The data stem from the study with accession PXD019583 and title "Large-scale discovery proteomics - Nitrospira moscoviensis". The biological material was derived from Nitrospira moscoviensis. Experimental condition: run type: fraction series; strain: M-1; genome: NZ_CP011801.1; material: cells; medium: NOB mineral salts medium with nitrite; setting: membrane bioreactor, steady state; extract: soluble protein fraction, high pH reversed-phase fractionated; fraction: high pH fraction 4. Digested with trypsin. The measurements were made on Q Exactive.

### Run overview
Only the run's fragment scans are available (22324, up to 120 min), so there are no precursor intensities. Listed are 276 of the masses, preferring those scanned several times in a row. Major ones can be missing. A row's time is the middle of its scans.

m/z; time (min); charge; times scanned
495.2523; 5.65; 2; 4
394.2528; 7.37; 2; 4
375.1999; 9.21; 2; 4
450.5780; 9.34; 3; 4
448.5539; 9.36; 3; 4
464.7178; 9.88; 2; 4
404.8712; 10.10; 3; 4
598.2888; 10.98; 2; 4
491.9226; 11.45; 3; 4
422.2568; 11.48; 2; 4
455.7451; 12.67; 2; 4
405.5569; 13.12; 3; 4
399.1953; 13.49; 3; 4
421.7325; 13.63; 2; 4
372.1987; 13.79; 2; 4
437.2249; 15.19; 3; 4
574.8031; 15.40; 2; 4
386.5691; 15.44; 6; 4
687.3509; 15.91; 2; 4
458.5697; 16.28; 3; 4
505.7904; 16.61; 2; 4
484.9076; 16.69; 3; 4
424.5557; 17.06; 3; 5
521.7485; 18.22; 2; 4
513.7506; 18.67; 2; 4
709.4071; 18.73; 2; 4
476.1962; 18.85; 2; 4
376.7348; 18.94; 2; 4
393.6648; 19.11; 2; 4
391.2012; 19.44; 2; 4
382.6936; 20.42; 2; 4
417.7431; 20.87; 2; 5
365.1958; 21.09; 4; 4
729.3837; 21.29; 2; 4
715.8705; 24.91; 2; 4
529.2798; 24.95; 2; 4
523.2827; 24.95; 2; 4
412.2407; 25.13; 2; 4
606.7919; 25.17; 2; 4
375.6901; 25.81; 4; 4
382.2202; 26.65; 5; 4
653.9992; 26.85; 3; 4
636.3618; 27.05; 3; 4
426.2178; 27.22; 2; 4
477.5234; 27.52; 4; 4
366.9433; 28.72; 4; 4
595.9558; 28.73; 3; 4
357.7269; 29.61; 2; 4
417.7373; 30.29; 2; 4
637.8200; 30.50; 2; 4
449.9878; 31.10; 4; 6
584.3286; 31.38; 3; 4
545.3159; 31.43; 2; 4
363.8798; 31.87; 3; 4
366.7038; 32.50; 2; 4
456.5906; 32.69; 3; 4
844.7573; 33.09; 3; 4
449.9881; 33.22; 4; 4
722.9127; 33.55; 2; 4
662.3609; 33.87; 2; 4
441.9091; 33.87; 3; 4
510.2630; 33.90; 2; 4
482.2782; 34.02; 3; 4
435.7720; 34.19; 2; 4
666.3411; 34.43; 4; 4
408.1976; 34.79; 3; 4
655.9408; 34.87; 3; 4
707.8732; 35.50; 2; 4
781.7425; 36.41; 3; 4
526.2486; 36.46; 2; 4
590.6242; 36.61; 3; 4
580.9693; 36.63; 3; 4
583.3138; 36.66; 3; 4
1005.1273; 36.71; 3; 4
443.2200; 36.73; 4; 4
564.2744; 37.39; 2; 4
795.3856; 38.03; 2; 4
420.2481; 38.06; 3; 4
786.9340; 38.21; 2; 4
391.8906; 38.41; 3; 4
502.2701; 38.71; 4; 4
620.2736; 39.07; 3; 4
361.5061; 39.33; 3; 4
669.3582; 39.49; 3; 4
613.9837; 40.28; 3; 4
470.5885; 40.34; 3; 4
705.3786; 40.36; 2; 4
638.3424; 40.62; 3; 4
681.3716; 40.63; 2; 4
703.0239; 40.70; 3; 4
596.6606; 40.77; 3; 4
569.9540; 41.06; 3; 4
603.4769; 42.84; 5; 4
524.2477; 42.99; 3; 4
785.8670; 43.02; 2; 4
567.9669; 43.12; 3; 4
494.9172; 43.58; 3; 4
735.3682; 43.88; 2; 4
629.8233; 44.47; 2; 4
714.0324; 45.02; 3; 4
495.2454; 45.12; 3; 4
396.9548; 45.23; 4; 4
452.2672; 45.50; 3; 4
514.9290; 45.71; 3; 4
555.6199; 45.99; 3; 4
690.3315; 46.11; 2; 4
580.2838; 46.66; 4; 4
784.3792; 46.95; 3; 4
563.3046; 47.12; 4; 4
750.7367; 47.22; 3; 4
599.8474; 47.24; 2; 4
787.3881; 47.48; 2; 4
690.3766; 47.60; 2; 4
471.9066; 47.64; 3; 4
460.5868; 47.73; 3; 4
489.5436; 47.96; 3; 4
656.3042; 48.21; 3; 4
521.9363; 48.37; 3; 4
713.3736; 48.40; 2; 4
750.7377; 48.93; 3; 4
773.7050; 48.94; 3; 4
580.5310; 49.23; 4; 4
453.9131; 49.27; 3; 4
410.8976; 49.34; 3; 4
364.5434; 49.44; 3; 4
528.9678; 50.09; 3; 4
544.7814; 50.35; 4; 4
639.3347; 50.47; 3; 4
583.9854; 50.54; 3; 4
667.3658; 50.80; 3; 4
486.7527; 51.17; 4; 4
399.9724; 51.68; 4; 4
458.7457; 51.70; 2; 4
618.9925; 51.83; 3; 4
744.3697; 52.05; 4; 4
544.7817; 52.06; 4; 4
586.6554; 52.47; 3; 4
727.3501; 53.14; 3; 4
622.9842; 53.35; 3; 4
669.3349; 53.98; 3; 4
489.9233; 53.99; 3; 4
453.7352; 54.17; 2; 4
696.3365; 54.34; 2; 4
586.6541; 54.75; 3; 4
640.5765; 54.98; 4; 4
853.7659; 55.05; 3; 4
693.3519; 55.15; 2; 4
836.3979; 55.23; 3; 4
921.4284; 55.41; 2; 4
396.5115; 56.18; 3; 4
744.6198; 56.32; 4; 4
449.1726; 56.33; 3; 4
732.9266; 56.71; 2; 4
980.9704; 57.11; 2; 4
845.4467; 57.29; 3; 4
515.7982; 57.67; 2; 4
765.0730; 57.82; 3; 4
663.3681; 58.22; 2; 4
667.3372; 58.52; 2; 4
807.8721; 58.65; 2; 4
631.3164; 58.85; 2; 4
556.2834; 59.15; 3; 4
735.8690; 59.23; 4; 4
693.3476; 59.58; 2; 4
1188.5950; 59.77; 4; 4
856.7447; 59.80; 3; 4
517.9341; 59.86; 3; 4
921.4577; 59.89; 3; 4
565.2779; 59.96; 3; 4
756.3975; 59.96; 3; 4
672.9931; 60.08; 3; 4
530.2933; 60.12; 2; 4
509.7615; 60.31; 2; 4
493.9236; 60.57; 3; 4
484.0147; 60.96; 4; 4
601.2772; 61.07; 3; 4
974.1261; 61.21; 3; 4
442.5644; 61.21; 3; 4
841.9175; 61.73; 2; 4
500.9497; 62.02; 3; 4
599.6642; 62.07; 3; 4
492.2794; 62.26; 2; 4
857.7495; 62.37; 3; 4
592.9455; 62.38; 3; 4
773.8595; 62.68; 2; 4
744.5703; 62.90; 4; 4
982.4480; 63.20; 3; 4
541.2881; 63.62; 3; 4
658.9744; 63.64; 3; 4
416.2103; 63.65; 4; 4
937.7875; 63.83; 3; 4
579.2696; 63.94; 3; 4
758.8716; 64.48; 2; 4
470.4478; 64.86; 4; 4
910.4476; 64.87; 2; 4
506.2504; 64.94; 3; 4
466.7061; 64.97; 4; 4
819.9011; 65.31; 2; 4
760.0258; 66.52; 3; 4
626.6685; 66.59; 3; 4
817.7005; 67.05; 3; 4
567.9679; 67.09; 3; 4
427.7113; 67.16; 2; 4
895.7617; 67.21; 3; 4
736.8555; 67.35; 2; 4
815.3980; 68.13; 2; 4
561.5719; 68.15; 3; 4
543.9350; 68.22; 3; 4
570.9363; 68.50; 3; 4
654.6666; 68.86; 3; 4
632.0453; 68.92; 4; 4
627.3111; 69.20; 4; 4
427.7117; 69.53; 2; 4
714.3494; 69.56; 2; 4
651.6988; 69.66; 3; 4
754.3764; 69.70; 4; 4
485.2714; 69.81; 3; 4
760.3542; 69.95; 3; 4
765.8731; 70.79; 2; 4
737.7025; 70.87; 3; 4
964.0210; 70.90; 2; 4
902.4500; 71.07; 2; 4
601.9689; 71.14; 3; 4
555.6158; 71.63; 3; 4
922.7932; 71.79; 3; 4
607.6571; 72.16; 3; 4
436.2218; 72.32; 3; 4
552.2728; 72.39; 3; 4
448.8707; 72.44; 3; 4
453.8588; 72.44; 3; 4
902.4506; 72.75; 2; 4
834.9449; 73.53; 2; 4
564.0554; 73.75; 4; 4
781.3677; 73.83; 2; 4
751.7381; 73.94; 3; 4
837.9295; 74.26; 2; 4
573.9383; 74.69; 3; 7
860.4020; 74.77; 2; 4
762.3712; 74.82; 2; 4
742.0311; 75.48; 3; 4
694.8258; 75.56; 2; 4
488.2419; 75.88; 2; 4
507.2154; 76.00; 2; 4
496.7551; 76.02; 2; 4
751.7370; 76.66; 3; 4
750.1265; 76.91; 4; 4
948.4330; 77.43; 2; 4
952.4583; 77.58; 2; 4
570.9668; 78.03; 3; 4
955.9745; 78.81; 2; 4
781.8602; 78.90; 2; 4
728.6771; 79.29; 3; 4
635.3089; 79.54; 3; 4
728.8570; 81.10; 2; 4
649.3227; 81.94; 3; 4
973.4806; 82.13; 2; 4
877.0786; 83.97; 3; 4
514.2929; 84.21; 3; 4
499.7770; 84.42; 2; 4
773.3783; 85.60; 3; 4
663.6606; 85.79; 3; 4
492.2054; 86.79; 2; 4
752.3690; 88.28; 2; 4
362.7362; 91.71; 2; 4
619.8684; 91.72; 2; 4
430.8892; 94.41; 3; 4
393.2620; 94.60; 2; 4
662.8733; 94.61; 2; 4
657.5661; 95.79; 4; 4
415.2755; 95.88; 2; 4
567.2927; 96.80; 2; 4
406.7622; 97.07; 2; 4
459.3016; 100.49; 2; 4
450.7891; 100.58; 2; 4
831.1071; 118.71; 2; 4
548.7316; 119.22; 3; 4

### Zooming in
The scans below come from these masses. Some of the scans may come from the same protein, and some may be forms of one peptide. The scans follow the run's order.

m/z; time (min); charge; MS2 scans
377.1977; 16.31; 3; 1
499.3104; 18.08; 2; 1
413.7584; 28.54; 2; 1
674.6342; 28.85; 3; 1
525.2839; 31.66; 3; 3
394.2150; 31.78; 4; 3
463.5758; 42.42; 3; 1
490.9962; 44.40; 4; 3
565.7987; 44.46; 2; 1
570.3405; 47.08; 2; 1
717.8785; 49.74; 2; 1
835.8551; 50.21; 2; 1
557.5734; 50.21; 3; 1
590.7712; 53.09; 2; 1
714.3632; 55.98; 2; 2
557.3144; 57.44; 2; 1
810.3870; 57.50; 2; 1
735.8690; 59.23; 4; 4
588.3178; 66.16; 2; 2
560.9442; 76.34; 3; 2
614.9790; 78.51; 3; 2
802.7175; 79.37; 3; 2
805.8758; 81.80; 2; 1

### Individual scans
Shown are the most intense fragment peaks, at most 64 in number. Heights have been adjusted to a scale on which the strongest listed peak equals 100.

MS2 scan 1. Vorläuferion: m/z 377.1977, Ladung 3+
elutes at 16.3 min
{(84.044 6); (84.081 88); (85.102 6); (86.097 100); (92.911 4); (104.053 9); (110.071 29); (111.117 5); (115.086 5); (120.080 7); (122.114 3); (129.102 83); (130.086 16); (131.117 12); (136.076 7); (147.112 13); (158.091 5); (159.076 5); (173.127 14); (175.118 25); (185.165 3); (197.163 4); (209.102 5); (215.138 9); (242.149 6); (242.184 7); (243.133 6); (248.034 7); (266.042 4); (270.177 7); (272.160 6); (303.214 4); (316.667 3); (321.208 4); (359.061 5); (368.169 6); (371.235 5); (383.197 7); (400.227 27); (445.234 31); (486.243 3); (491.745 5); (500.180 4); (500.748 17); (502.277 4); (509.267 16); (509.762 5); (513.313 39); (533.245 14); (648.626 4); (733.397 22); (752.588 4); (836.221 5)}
Matched peaks: 84.044 (E-H2O immonium), 84.081 (K-NH3 immonium), 86.097 (L/I immonium), 104.053 (M immonium), 110.071 (H immonium), 129.102 (y1-H2O), 130.086 (y1-NH3), 147.112 (y1), 242.184 (b2), 371.235 (b3), 486.243 (y4)
Candidate: KLEIC(+57.02)HAMK
Confidence: 0.90
Source protein: Uncharacterized protein (NITMOv2_2092, A0A0K2GCD0)

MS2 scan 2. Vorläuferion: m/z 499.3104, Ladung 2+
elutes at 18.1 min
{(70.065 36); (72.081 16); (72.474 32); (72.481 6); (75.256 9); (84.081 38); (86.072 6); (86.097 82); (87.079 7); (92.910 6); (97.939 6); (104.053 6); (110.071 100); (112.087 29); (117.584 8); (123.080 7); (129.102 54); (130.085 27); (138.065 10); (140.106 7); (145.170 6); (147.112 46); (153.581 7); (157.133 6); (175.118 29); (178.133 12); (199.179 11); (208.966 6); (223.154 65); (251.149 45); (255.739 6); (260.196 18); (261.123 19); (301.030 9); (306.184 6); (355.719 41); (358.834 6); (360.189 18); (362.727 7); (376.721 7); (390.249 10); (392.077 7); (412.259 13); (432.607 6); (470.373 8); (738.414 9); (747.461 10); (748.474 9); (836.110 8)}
Matched peaks: 70.065 (P immonium), 72.081 (V immonium), 84.081 (K-NH3 immonium), 86.097 (L/I immonium), 110.071 (H immonium), 129.102 (y1-H2O), 130.085 (y1-NH3), 147.112 (y1), 223.154 (a2), 251.149 (b2), 260.196 (y2), 261.123 (int PY), 360.189 (int PYV), 747.461 (y6)
Candidate: HIKPYVLK
Confidence: 0.85
Source protein: 2,3-bisphosphoglycerate-dependent phosphoglycerate mutase (gpmA, A0A0K2G771)

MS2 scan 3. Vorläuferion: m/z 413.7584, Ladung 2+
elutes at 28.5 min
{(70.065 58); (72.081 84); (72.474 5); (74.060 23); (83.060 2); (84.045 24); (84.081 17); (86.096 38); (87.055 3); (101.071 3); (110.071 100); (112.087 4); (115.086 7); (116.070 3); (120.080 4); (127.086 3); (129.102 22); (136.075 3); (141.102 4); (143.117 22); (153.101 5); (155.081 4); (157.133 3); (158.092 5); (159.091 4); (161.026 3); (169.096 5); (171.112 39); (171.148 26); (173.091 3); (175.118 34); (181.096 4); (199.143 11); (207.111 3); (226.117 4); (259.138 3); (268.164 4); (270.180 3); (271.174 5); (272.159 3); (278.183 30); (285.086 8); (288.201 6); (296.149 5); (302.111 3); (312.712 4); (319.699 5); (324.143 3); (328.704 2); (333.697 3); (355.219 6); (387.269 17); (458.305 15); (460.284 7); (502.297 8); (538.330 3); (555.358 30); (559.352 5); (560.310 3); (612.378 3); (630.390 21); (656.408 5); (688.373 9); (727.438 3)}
Matched peaks: 70.065 (P immonium), 72.081 (V immonium), 74.060 (T immonium), 86.096 (L/I immonium), 112.087 (R-NH3 immonium), 141.102 (int PA-CO), 143.117 (a2), 153.101 (b2-H2O), 155.081 (int AT-H2O), 158.092 (y1-NH3), 169.096 (int PA), 171.112 (b2), 173.091 (int AT), 175.118 (y1), 268.164 (int PAV), 271.174 (y2-NH3), 272.159 (b3), 278.183 (y5++), 288.201 (y2), 319.699 (y6-H2O++), 328.704 (y6++), 355.219 (y7-H2O++), 387.269 (y3), 458.305 (y4), 538.330 (y5-NH3), 555.358 (y5), 656.408 (y6), 727.438 (y7)
Candidate: VATPAVLR
Confidence: 0.99
Source protein: Phosphoribosylaminoimidazole-succinocarboxamide synthase (purC, A0A0K2G9W0)

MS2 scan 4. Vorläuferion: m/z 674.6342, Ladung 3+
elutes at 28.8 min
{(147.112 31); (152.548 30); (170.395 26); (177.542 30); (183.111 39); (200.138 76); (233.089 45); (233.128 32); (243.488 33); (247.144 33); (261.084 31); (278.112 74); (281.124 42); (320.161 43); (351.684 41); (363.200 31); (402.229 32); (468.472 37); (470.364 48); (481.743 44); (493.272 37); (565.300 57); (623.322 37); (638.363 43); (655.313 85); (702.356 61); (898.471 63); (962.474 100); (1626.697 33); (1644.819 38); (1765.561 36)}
Matched peaks: none made
Candidate: unknown

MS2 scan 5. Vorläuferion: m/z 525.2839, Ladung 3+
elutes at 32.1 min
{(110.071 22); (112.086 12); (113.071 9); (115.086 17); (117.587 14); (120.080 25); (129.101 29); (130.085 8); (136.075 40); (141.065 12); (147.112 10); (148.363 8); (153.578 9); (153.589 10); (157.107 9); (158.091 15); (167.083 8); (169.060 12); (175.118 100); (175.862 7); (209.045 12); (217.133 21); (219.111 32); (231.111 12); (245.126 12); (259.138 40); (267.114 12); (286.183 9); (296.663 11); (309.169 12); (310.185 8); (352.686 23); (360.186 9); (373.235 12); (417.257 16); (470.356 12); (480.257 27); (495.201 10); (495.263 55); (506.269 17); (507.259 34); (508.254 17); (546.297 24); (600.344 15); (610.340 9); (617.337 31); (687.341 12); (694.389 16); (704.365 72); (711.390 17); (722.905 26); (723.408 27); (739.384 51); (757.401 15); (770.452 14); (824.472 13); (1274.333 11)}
Matched peaks: 112.086 (R-NH3 immonium), 120.080 (F immonium), 157.107 (y1-H2O), 158.091 (y1-NH3), 169.060 (b2-H2O), 175.118 (y1), 217.133 (int PF-CO), 245.126 (int PF), 286.183 (y2-NH3), 296.663 (b6-H2O++), 309.169 (y5++), 352.686 (y6++), 417.257 (y3), 495.263 (b5-H2O), 506.269 (b10-NH3++), 546.297 (y4), 600.344 (y10-H2O++), 610.340 (b6), 617.337 (y5), 687.341 (y6-NH3), 694.389 (y12++), 704.365 (y6), 722.905 (y13++), 723.408 (y13++ iso1), 739.384 (b7-H2O), 757.401 (b7)
Candidate: EGGLRPFISAENKR
Confidence: 0.99
Source protein: Putative octaheme cytochrome c (NITMOv2_1281, A0A0K2GA08)

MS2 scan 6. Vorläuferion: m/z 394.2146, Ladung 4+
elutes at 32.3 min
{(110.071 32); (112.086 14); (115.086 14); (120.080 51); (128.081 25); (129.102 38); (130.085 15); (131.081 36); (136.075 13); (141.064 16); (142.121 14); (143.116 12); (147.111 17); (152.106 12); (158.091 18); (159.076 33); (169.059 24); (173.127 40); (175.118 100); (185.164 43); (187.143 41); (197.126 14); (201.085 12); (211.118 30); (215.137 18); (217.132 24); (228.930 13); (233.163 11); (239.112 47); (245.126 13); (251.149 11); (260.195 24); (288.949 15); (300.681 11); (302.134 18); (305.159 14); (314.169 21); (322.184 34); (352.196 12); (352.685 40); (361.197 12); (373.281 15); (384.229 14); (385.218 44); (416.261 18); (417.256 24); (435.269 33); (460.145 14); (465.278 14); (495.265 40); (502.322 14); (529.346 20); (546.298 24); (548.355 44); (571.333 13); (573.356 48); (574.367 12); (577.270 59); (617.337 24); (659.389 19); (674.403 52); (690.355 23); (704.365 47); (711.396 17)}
Same neutral mass as scan 5, at another charge and at about the same time. The peaks in common include that scan's y1, y3, y4, y5, y6 and y6++.
Matched peaks: 112.086 (R-NH3 immonium), 120.080 (F immonium), 158.091 (y1-NH3), 159.076 (a2), 169.059 (b2-H2O), 175.118 (y1), 352.685 (y6++), 417.256 (y3), 495.265 (b5-H2O), 546.298 (y4), 617.337 (y5), 704.365 (y6)
Candidate: EGGLRPFISAENKR
Confidence: 0.90
Source protein: Putative octaheme cytochrome c (NITMOv2_1281, A0A0K2GA08)
Likely also present: LTAEILK, 2+, precursor 394.25. Ions: 147.111 (y1), 215.137 (b2), 260.195 (y2), 373.281 (y3), 502.322 (y4), 573.356 (y5), 674.403 (y6)

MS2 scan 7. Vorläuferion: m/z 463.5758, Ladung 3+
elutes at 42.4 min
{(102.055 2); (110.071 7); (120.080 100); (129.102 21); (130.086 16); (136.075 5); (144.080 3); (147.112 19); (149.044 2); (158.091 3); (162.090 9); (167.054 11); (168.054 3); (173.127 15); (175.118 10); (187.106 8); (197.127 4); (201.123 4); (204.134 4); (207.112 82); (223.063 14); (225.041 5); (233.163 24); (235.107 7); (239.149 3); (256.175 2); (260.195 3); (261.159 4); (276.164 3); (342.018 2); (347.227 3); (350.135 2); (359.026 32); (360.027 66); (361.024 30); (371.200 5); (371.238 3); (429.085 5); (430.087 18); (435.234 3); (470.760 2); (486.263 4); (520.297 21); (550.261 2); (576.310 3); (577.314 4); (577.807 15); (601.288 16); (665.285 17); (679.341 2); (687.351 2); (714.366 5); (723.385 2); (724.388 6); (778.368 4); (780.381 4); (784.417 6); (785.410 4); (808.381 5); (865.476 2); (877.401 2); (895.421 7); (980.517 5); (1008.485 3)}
Matched peaks: 102.055 (E immonium), 120.080 (F immonium), 129.102 (y1-H2O), 130.086 (y1-NH3), 147.112 (y1), 207.112 (a2), 235.107 (b2), 260.195 (y2), 347.227 (y3), 350.135 (b3), 371.200 (int DVR), 470.760 (y9++), 520.297 (y10++), 577.807 (y11++), 784.417 (y8)
Candidate: SFDVRPPGGESLK
Confidence: 0.99
Source protein: 2,3-bisphosphoglycerate-dependent phosphoglycerate mutase (gpmA, A0A0K2G771)

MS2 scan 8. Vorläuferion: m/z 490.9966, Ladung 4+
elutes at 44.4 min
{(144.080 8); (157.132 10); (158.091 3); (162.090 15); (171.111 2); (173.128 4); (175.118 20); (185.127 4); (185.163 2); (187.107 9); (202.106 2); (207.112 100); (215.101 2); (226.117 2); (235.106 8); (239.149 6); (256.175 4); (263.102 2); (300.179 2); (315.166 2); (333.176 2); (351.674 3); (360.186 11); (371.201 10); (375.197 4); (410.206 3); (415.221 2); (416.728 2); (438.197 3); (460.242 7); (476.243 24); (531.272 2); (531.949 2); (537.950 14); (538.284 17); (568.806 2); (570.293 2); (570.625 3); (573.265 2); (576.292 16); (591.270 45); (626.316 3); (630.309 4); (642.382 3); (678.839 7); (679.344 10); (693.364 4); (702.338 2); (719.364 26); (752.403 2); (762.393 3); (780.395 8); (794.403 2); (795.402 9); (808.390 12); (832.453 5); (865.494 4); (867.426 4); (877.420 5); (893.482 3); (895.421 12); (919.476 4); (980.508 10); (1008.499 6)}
Relative to scan 7, this peptide measures about 572.25 Da heavier. The peaks in common include scan 7's b2. Shifted by that mass: scan 7's y1 to 719.364 (y6 here), y2 to 832.453 (y7 here), y3 to 919.476 (y8 here).
Matched peaks: 158.091 (y1-NH3), 175.118 (y1), 187.107 (int DV-CO), 207.112 (a2), 215.101 (int DV), 235.106 (b2), 256.175 (int VR), 263.102 (int FD), 351.674 (y6-NH3++), 360.186 (y6++), 371.201 (int DVR), 375.197 (y3), 416.728 (y7++), 438.197 (int PPGGE), 460.242 (y8++), 476.243 (y4), 537.950 (y15+++), 538.284 (y15+++ iso1), 573.265 (y5-H2O), 576.292 (y16+++), 591.270 (y5), 630.309 (y12++), 678.839 (y13++), 679.344 (y13++ iso1), 702.338 (y6-NH3), 719.364 (y6), 832.453 (y7), 919.476 (y8)
Candidate: SFDVRPPGGESLKDTAER
Confidence: 0.99
Source protein: 2,3-bisphosphoglycerate-dependent phosphoglycerate mutase (gpmA, A0A0K2G771)

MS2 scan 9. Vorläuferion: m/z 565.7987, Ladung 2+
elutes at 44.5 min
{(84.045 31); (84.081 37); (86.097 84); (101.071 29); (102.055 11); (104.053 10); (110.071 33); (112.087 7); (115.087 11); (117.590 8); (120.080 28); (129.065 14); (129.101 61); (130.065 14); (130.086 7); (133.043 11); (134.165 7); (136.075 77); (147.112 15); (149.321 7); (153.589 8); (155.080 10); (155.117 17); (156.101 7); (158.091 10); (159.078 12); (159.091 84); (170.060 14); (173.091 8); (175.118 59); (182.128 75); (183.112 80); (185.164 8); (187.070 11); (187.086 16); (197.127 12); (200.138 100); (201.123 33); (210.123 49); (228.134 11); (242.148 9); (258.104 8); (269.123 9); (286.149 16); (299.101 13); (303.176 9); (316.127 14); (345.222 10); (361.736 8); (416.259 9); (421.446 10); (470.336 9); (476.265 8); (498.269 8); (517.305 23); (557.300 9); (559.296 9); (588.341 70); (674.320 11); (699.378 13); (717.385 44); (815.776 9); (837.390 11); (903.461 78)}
Matched peaks: 84.045 (E-H2O immonium), 86.097 (L/I immonium), 101.071 (a1), 102.055 (E immonium), 112.087 (R-NH3 immonium), 155.080 (int AT-H2O), 158.091 (y1-NH3), 159.091 (W immonium), 173.091 (int AT), 175.118 (y1), 200.138 (a2), 210.123 (b2-H2O), 228.134 (b2), 242.148 (int LQ), 286.149 (y2-NH3), 303.176 (y2), 316.127 (int WE), 416.259 (y3), 517.305 (y4), 588.341 (y5), 699.378 (y6-H2O), 717.385 (y6), 903.461 (y7)
Candidate: QVWEATLQR
Confidence: 0.99
Source protein: Ribonuclease P protein component (rnpA, A0A0K2G7Y2)

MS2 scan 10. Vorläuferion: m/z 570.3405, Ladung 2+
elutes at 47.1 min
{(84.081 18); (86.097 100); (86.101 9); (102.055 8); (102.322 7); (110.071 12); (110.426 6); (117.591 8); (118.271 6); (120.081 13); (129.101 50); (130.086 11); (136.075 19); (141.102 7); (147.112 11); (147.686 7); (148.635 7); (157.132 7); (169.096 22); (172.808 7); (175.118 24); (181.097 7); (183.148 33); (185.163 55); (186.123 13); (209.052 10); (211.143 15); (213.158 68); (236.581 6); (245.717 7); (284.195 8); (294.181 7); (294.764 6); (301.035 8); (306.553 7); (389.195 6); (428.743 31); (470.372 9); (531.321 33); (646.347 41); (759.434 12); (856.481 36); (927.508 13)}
Matched peaks: 86.097 (L/I immonium), 141.102 (int AP-CO), 169.096 (int AP), 175.118 (y1), 183.148 (int PI-CO), 185.163 (a2), 211.143 (int PI), 213.158 (b2), 284.195 (b3), 428.743 (y8++), 531.321 (y5), 646.347 (y6), 759.434 (y7), 856.481 (y8)
Candidate: VLAPIDGTVVR
Confidence: 0.99
Source protein: Putative Efflux transporter, membrane fusion protein (NITMOv2_4292, A0A0K2GIH5)

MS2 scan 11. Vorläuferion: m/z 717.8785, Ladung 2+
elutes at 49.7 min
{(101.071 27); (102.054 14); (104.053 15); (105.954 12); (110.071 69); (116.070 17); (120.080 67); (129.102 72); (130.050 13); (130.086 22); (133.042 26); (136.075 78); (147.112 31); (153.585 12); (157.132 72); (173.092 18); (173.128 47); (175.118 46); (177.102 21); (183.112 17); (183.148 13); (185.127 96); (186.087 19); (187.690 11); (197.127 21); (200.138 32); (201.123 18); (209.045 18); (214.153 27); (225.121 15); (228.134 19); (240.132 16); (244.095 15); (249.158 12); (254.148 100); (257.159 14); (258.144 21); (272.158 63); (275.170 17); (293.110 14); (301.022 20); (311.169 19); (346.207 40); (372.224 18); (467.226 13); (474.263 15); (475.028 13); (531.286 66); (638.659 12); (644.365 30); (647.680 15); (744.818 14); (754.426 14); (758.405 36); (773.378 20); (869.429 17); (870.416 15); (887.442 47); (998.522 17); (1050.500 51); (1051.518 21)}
Matched peaks: none made
Candidate: no reliable match

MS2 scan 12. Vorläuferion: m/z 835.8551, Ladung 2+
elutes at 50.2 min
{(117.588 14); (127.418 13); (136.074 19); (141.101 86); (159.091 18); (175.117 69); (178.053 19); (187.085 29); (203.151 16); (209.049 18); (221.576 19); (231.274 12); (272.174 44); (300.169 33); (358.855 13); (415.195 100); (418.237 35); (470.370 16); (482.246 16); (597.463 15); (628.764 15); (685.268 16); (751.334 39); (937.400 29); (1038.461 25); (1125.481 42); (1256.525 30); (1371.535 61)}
Matched peaks: 159.091 (W immonium), 175.117 (y1), 272.174 (a2), 300.169 (b2), 415.195 (b3), 418.237 (y3), 628.764 (y11++), 751.334 (y6), 937.400 (y8), 1038.461 (y9), 1125.481 (y10), 1256.525 (y11), 1371.535 (y12)
Candidate: LWDMSTGESMDKDR
Confidence: 0.99
Source protein: Phosphoribosylaminoimidazole-succinocarboxamide synthase (purC, A0A0K2G9W0)

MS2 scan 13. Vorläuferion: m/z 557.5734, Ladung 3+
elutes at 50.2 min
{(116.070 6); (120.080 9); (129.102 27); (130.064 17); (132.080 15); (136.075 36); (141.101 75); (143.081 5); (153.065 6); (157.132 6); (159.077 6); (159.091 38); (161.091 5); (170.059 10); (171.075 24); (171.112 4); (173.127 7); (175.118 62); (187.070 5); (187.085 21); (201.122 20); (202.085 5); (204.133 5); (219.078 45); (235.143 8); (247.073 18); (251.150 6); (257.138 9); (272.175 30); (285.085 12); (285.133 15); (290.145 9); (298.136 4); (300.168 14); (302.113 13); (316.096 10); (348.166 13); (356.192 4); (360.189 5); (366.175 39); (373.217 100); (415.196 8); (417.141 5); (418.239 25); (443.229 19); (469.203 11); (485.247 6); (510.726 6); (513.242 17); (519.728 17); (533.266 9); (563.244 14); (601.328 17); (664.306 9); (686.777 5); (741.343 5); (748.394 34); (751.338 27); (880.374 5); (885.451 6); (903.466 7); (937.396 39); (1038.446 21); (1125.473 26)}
The same neutral mass as scan 12, in a different charge state and at about the same time. Shared peaks include that scan's b2, b3, y1, y3, y6, y8, y9 and y10.
Matched peaks: 159.091 (W immonium), 175.118 (y1), 272.175 (a2), 290.145 (y2), 300.168 (b2), 415.196 (b3), 418.239 (y3), 469.203 (y8++), 510.726 (y9-H2O++), 519.728 (y9++), 533.266 (y4), 563.244 (y10++), 664.306 (y5), 751.338 (y6), 880.374 (y7), 937.396 (y8), 1038.446 (y9), 1125.473 (y10)
Candidate: LWDMSTGESMDKDR
Confidence: 0.99
Source protein: Phosphoribosylaminoimidazole-succinocarboxamide synthase (purC, A0A0K2G9W0)
Likely also present: DIHFLDPTR, 2+, precursor 557.28. Ions: 366.175 (b3), 373.217 (y3), 513.242 (b4), 601.328 (y5), 748.394 (y6), 885.451 (y7)

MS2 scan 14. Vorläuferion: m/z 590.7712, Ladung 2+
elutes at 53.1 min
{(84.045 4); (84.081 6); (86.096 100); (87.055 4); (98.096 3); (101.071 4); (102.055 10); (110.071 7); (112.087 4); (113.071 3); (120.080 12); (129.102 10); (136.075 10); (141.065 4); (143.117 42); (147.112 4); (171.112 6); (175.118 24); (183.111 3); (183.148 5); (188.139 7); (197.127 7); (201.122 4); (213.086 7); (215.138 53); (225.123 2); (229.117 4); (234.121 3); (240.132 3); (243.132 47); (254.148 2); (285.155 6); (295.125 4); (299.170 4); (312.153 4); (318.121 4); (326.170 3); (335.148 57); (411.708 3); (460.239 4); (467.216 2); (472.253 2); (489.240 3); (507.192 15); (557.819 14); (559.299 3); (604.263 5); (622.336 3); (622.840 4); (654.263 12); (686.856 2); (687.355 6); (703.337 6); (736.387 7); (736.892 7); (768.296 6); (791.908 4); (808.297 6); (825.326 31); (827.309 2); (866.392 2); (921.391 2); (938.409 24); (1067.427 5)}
Matched peaks: 84.045 (E-H2O immonium), 86.096 (L/I immonium), 87.055 (N immonium), 102.055 (E immonium), 112.087 (R-NH3 immonium), 120.080 (F immonium), 143.117 (int LG-CO), 171.112 (int LG), 175.118 (y1), 215.138 (a2), 225.123 (b2-H2O), 243.132 (b2), 285.155 (int LGN), 318.121 (y2-NH3), 335.148 (y2), 507.192 (y4), 654.263 (y5), 808.297 (y7-NH3), 825.326 (y7), 921.391 (y8-NH3), 938.409 (y8)
Candidate: LELGNFGDC(+57.02)R
Confidence: 0.99
Source protein: Addiction module killer protein (NITMOv2_0924, A0A0K2G8S4)

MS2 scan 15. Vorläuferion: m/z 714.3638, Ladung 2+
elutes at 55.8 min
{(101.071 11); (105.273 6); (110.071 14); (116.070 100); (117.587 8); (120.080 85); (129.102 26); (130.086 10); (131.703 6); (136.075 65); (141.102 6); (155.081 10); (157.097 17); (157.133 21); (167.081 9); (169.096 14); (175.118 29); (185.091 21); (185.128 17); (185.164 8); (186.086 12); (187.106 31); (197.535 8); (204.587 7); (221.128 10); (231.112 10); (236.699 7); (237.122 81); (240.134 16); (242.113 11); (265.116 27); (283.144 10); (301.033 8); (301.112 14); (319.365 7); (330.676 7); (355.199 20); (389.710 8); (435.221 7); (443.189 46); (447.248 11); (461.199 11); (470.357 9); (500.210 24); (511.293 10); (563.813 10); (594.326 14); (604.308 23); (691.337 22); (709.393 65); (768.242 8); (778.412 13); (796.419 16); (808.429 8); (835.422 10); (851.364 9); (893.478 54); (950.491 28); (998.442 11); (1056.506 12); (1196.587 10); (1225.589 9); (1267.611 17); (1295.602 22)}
Matched peaks: 101.071 (a1), 116.070 (y1), 120.080 (F immonium), 169.096 (y2-H2O), 187.106 (y2), 240.134 (y3-H2O), 242.113 (int GPS), 355.199 (y4), 389.710 (y8-H2O++), 447.248 (y9++), 461.199 (b4-NH3), 511.293 (y5), 594.326 (y6-H2O), 709.393 (y7), 778.412 (y8-H2O), 796.419 (y8), 893.478 (y9), 950.491 (y10), 1056.506 (b10-NH3), 1295.602 (b13-NH3)
Candidate: QTFTGPSPTRPAAP
Confidence: 0.99
Source protein: Nuclear transport factor 2 family protein (NITMOv2_4187, A0A0K2GIX1)

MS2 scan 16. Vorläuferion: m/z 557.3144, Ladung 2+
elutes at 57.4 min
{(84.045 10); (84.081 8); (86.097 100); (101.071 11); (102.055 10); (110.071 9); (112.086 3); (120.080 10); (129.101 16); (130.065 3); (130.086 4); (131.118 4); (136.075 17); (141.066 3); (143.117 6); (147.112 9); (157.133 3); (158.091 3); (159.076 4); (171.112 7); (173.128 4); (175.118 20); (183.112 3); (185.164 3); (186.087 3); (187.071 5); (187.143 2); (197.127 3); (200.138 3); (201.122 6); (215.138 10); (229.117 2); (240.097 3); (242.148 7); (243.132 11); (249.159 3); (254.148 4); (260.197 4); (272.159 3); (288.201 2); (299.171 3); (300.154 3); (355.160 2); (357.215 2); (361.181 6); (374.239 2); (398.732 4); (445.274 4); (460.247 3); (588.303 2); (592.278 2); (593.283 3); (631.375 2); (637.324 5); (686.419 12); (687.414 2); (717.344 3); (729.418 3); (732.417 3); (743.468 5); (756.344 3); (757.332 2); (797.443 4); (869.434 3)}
Matched peaks: 84.045 (Q-NH3 immonium), 84.081 (K-NH3 immonium), 86.097 (L/I immonium), 101.071 (Q immonium), 129.101 (y1-H2O), 130.086 (y1-NH3), 147.112 (y1), 159.076 (a2), 187.071 (b2), 242.148 (int GAL), 260.197 (y2), 272.159 (a3), 299.171 (int LQG), 300.154 (b3), 357.215 (y3-NH3), 374.239 (y3), 445.274 (y4), 686.419 (y7), 797.443 (y8-NH3)
Candidate: ADLQGALANLK
Confidence: 0.99
Source protein: Putative Efflux transporter, membrane fusion protein (NITMOv2_4292, A0A0K2GIH5)

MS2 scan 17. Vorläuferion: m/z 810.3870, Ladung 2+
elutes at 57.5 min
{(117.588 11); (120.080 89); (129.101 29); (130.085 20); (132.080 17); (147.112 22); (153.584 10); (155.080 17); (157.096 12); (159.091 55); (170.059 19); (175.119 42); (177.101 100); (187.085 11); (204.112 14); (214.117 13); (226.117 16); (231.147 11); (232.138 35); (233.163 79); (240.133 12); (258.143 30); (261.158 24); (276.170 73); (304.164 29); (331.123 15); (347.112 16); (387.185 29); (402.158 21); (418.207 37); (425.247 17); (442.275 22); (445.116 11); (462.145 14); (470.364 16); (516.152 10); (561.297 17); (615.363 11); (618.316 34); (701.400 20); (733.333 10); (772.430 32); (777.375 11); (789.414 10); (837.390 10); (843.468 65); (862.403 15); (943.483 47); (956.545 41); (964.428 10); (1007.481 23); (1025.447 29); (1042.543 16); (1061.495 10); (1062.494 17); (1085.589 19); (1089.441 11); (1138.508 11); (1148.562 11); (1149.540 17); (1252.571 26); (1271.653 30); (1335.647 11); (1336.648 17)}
Matched peaks: 159.091 (W immonium), 175.119 (y1), 347.112 (b2), 425.247 (y4-NH3), 442.275 (y4), 462.145 (b3), 701.400 (y7), 772.430 (y8), 843.468 (y9), 956.545 (y10), 1085.589 (y11), 1271.653 (y13)
Candidate: WC(+57.02)DAEIAASATPAVR at M+2
Confidence: 0.99
Source protein: Acetate kinase (ackA, A0A0K2GDC4)

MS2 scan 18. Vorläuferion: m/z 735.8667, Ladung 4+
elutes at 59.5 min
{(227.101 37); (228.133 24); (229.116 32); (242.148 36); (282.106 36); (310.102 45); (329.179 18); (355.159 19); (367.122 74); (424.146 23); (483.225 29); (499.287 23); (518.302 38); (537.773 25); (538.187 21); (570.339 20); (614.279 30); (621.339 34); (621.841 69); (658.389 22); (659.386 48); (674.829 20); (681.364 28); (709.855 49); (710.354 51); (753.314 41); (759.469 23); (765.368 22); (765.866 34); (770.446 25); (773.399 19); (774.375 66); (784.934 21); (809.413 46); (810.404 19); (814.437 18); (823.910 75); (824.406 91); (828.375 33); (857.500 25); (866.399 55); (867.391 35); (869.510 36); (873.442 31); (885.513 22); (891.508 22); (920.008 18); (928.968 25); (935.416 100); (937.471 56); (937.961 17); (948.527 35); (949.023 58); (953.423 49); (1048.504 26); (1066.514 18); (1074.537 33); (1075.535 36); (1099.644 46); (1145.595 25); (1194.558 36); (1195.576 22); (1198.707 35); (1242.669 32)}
Matched peaks: none made
Candidate: unassigned

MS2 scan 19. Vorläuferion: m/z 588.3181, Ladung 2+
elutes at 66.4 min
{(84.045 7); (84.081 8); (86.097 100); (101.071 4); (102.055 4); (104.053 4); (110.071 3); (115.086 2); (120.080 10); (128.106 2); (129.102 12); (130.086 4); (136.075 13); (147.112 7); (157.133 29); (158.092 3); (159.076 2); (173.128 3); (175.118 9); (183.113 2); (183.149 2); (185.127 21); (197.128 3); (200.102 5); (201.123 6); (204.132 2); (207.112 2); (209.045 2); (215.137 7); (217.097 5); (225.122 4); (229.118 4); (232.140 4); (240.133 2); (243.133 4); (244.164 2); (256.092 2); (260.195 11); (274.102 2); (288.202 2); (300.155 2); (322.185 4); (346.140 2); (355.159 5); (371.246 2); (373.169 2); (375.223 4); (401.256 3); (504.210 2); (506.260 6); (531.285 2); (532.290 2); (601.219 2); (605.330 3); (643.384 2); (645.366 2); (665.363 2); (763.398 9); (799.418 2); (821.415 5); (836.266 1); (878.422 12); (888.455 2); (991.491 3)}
Matched peaks: 84.081 (K-NH3 immonium), 86.097 (L/I immonium), 104.053 (M immonium), 129.102 (y1-H2O), 130.086 (y1-NH3), 147.112 (y1), 157.133 (a2), 159.076 (int GT), 173.128 (int TV-CO), 183.113 (int TV-H2O), 185.127 (b2), 201.123 (int TV), 229.118 (int ID), 256.092 (int DGT-H2O), 260.195 (y2), 274.102 (int DGT), 300.155 (int AID), 346.140 (int VMD), 373.169 (int DGTV), 375.223 (y3), 506.260 (y4), 605.330 (y5), 763.398 (y7), 878.422 (y8)
Candidate: LAIDGTVMDLK
Confidence: 0.99
Source protein: Uncharacterized protein (NITMOv2_2092, A0A0K2GCD0)

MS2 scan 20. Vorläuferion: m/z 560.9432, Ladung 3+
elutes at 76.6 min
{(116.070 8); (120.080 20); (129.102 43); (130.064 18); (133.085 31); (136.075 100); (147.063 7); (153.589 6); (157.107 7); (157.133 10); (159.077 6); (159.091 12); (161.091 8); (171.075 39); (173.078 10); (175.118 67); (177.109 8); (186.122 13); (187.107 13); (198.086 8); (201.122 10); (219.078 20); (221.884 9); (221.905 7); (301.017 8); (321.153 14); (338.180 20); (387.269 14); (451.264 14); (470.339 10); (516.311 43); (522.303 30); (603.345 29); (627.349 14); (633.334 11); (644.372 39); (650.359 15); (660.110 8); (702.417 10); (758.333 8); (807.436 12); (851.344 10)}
Matched peaks: 136.075 (Y immonium), 157.107 (y1-H2O), 175.118 (y1), 219.078 (a2), 387.269 (y3), 516.311 (y4), 627.349 (y5-NH3), 644.372 (y5), 807.436 (y6)
Candidate: DMGKIEEAYQEVLR
Confidence: 0.90
Source protein: Phosphoribosylaminoimidazole-succinocarboxamide synthase (purC, A0A0K2G9W0)

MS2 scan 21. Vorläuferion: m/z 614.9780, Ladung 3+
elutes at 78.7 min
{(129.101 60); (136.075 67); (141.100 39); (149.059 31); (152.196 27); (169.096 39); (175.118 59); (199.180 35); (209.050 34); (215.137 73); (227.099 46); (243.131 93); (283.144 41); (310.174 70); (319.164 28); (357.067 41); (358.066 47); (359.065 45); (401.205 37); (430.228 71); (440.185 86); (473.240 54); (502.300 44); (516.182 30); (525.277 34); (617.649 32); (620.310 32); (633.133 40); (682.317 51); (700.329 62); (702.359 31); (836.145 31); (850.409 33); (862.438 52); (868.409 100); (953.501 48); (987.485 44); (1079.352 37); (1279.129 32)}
Matched peaks: 129.101 (y1-H2O), 136.075 (Y immonium), 310.174 (y2), 440.185 (b4-H2O), 473.240 (y3), 620.310 (y4), 682.317 (b6-H2O), 700.329 (b6), 850.409 (b8-H2O), 862.438 (y6), 868.409 (b8)
Candidate: EGDRIEPAIIEFYYK
Confidence: 0.90
Source protein: Phosphoribosylaminoimidazole-succinocarboxamide synthase (purC, A0A0K2G9W0)

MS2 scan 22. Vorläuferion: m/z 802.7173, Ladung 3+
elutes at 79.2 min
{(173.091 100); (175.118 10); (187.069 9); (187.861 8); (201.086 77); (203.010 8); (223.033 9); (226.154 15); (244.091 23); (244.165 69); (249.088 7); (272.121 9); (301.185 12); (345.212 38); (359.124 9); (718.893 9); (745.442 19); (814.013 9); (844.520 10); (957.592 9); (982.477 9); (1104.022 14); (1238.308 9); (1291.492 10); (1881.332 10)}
Matched peaks: 173.091 (a2), 187.069 (int DA), 201.086 (b2), 226.154 (y2-H2O), 244.091 (int AGD), 244.165 (y2), 272.121 (b3), 345.212 (y3), 745.442 (y7), 957.592 (y9)
Candidate: AEAGDADAYDHEGFLVSTLVTPK
Confidence: 0.90
Source protein: Putative octaheme cytochrome c (NITMOv2_1281, A0A0K2GA08)

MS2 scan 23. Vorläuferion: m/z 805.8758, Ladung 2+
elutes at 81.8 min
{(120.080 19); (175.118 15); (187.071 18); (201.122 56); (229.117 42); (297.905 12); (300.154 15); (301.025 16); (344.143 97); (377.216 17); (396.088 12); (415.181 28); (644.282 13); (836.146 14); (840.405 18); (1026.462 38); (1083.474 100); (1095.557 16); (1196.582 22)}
Matched peaks: 120.080 (F immonium), 175.118 (y1), 187.071 (int DA), 201.122 (a2), 229.117 (b2), 300.154 (int IDA), 344.143 (b3), 377.216 (y3), 415.181 (b4), 840.405 (y7), 1026.462 (y9), 1083.474 (y10), 1196.582 (y11)
Candidate: DIDALGGEMNAFTTR
Confidence: 0.99
Source protein: Putative zinc protease YmxG (ymxG, A0A0K2GIT6)

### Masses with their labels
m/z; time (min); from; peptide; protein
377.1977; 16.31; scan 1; KLEIC(+57.02)HAMK; Uncharacterized protein (A0A0K2GCD0)
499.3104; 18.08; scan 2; HIKPYVLK; gpmA
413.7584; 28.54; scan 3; VATPAVLR; purC
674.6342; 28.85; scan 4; unknown; -
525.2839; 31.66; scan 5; EGGLRPFISAENKR; Putative octaheme cytochrome c (A0A0K2GA08)
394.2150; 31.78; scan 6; EGGLRPFISAENKR; Putative octaheme cytochrome c (A0A0K2GA08)
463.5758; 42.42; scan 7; SFDVRPPGGESLK; gpmA
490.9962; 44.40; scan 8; SFDVRPPGGESLKDTAER; gpmA
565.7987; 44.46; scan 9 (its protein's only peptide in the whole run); QVWEATLQR; rnpA (rests on one peptide)
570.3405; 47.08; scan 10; VLAPIDGTVVR; Putative Efflux transporter, membrane fusion protein (A0A0K2GIH5)
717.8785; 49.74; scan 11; unknown; -
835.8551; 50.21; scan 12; LWDMSTGESMDKDR; purC
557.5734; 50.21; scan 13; LWDMSTGESMDKDR; purC
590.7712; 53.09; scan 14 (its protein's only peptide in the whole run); LELGNFGDC(+57.02)R; Addiction module killer protein (A0A0K2G8S4) (rests on one peptide)
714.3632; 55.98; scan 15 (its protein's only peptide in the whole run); QTFTGPSPTRPAAP; Nuclear transport factor 2 family protein (A0A0K2GIX1) (rests on one peptide)
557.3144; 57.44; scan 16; ADLQGALANLK; Putative Efflux transporter, membrane fusion protein (A0A0K2GIH5)
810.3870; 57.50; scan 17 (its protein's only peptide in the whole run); WC(+57.02)DAEIAASATPAVR at M+2; ackA (rests on one peptide)
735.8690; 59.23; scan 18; unknown; -
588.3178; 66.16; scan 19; LAIDGTVMDLK; Uncharacterized protein (A0A0K2GCD0)
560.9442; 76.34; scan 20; DMGKIEEAYQEVLR; purC
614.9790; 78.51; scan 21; EGDRIEPAIIEFYYK; purC
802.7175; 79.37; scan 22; AEAGDADAYDHEGFLVSTLVTPK; Putative octaheme cytochrome c (A0A0K2GA08)
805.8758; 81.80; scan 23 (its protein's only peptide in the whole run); DIDALGGEMNAFTTR; ymxG (rests on one peptide)

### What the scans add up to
- Scans 1 and 19: 2 peptides of Uncharacterized protein (NITMOv2_2092, A0A0K2GCD0). These scans cover residues 48-58 and 73-81 of its 128 residues.
- Scans 2, 7 and 8: 3 peptides of 2,3-bisphosphoglycerate-dependent phosphoglycerate mutase (gpmA, A0A0K2G771). These scans cover residues 114-131 and 139-146 of its 201 residues.
- Scans 3, 12, 13, 20 and 21: 4 peptides of Phosphoribosylaminoimidazole-succinocarboxamide synthase (purC, A0A0K2G9W0). These scans cover residues 110-124, 143-150, 201-214 and 218-231 of its 235 residues.
- Scans 5, 6 and 22: 2 peptides of Putative octaheme cytochrome c (NITMOv2_1281, A0A0K2GA08). These scans cover residues 54-67 and 103-125 of its 474 residues.
- Scans 10 and 16: 2 peptides of Putative Efflux transporter, membrane fusion protein (NITMOv2_4292, A0A0K2GIH5). These scans cover residues 237-247 and 311-321 of its 478 residues.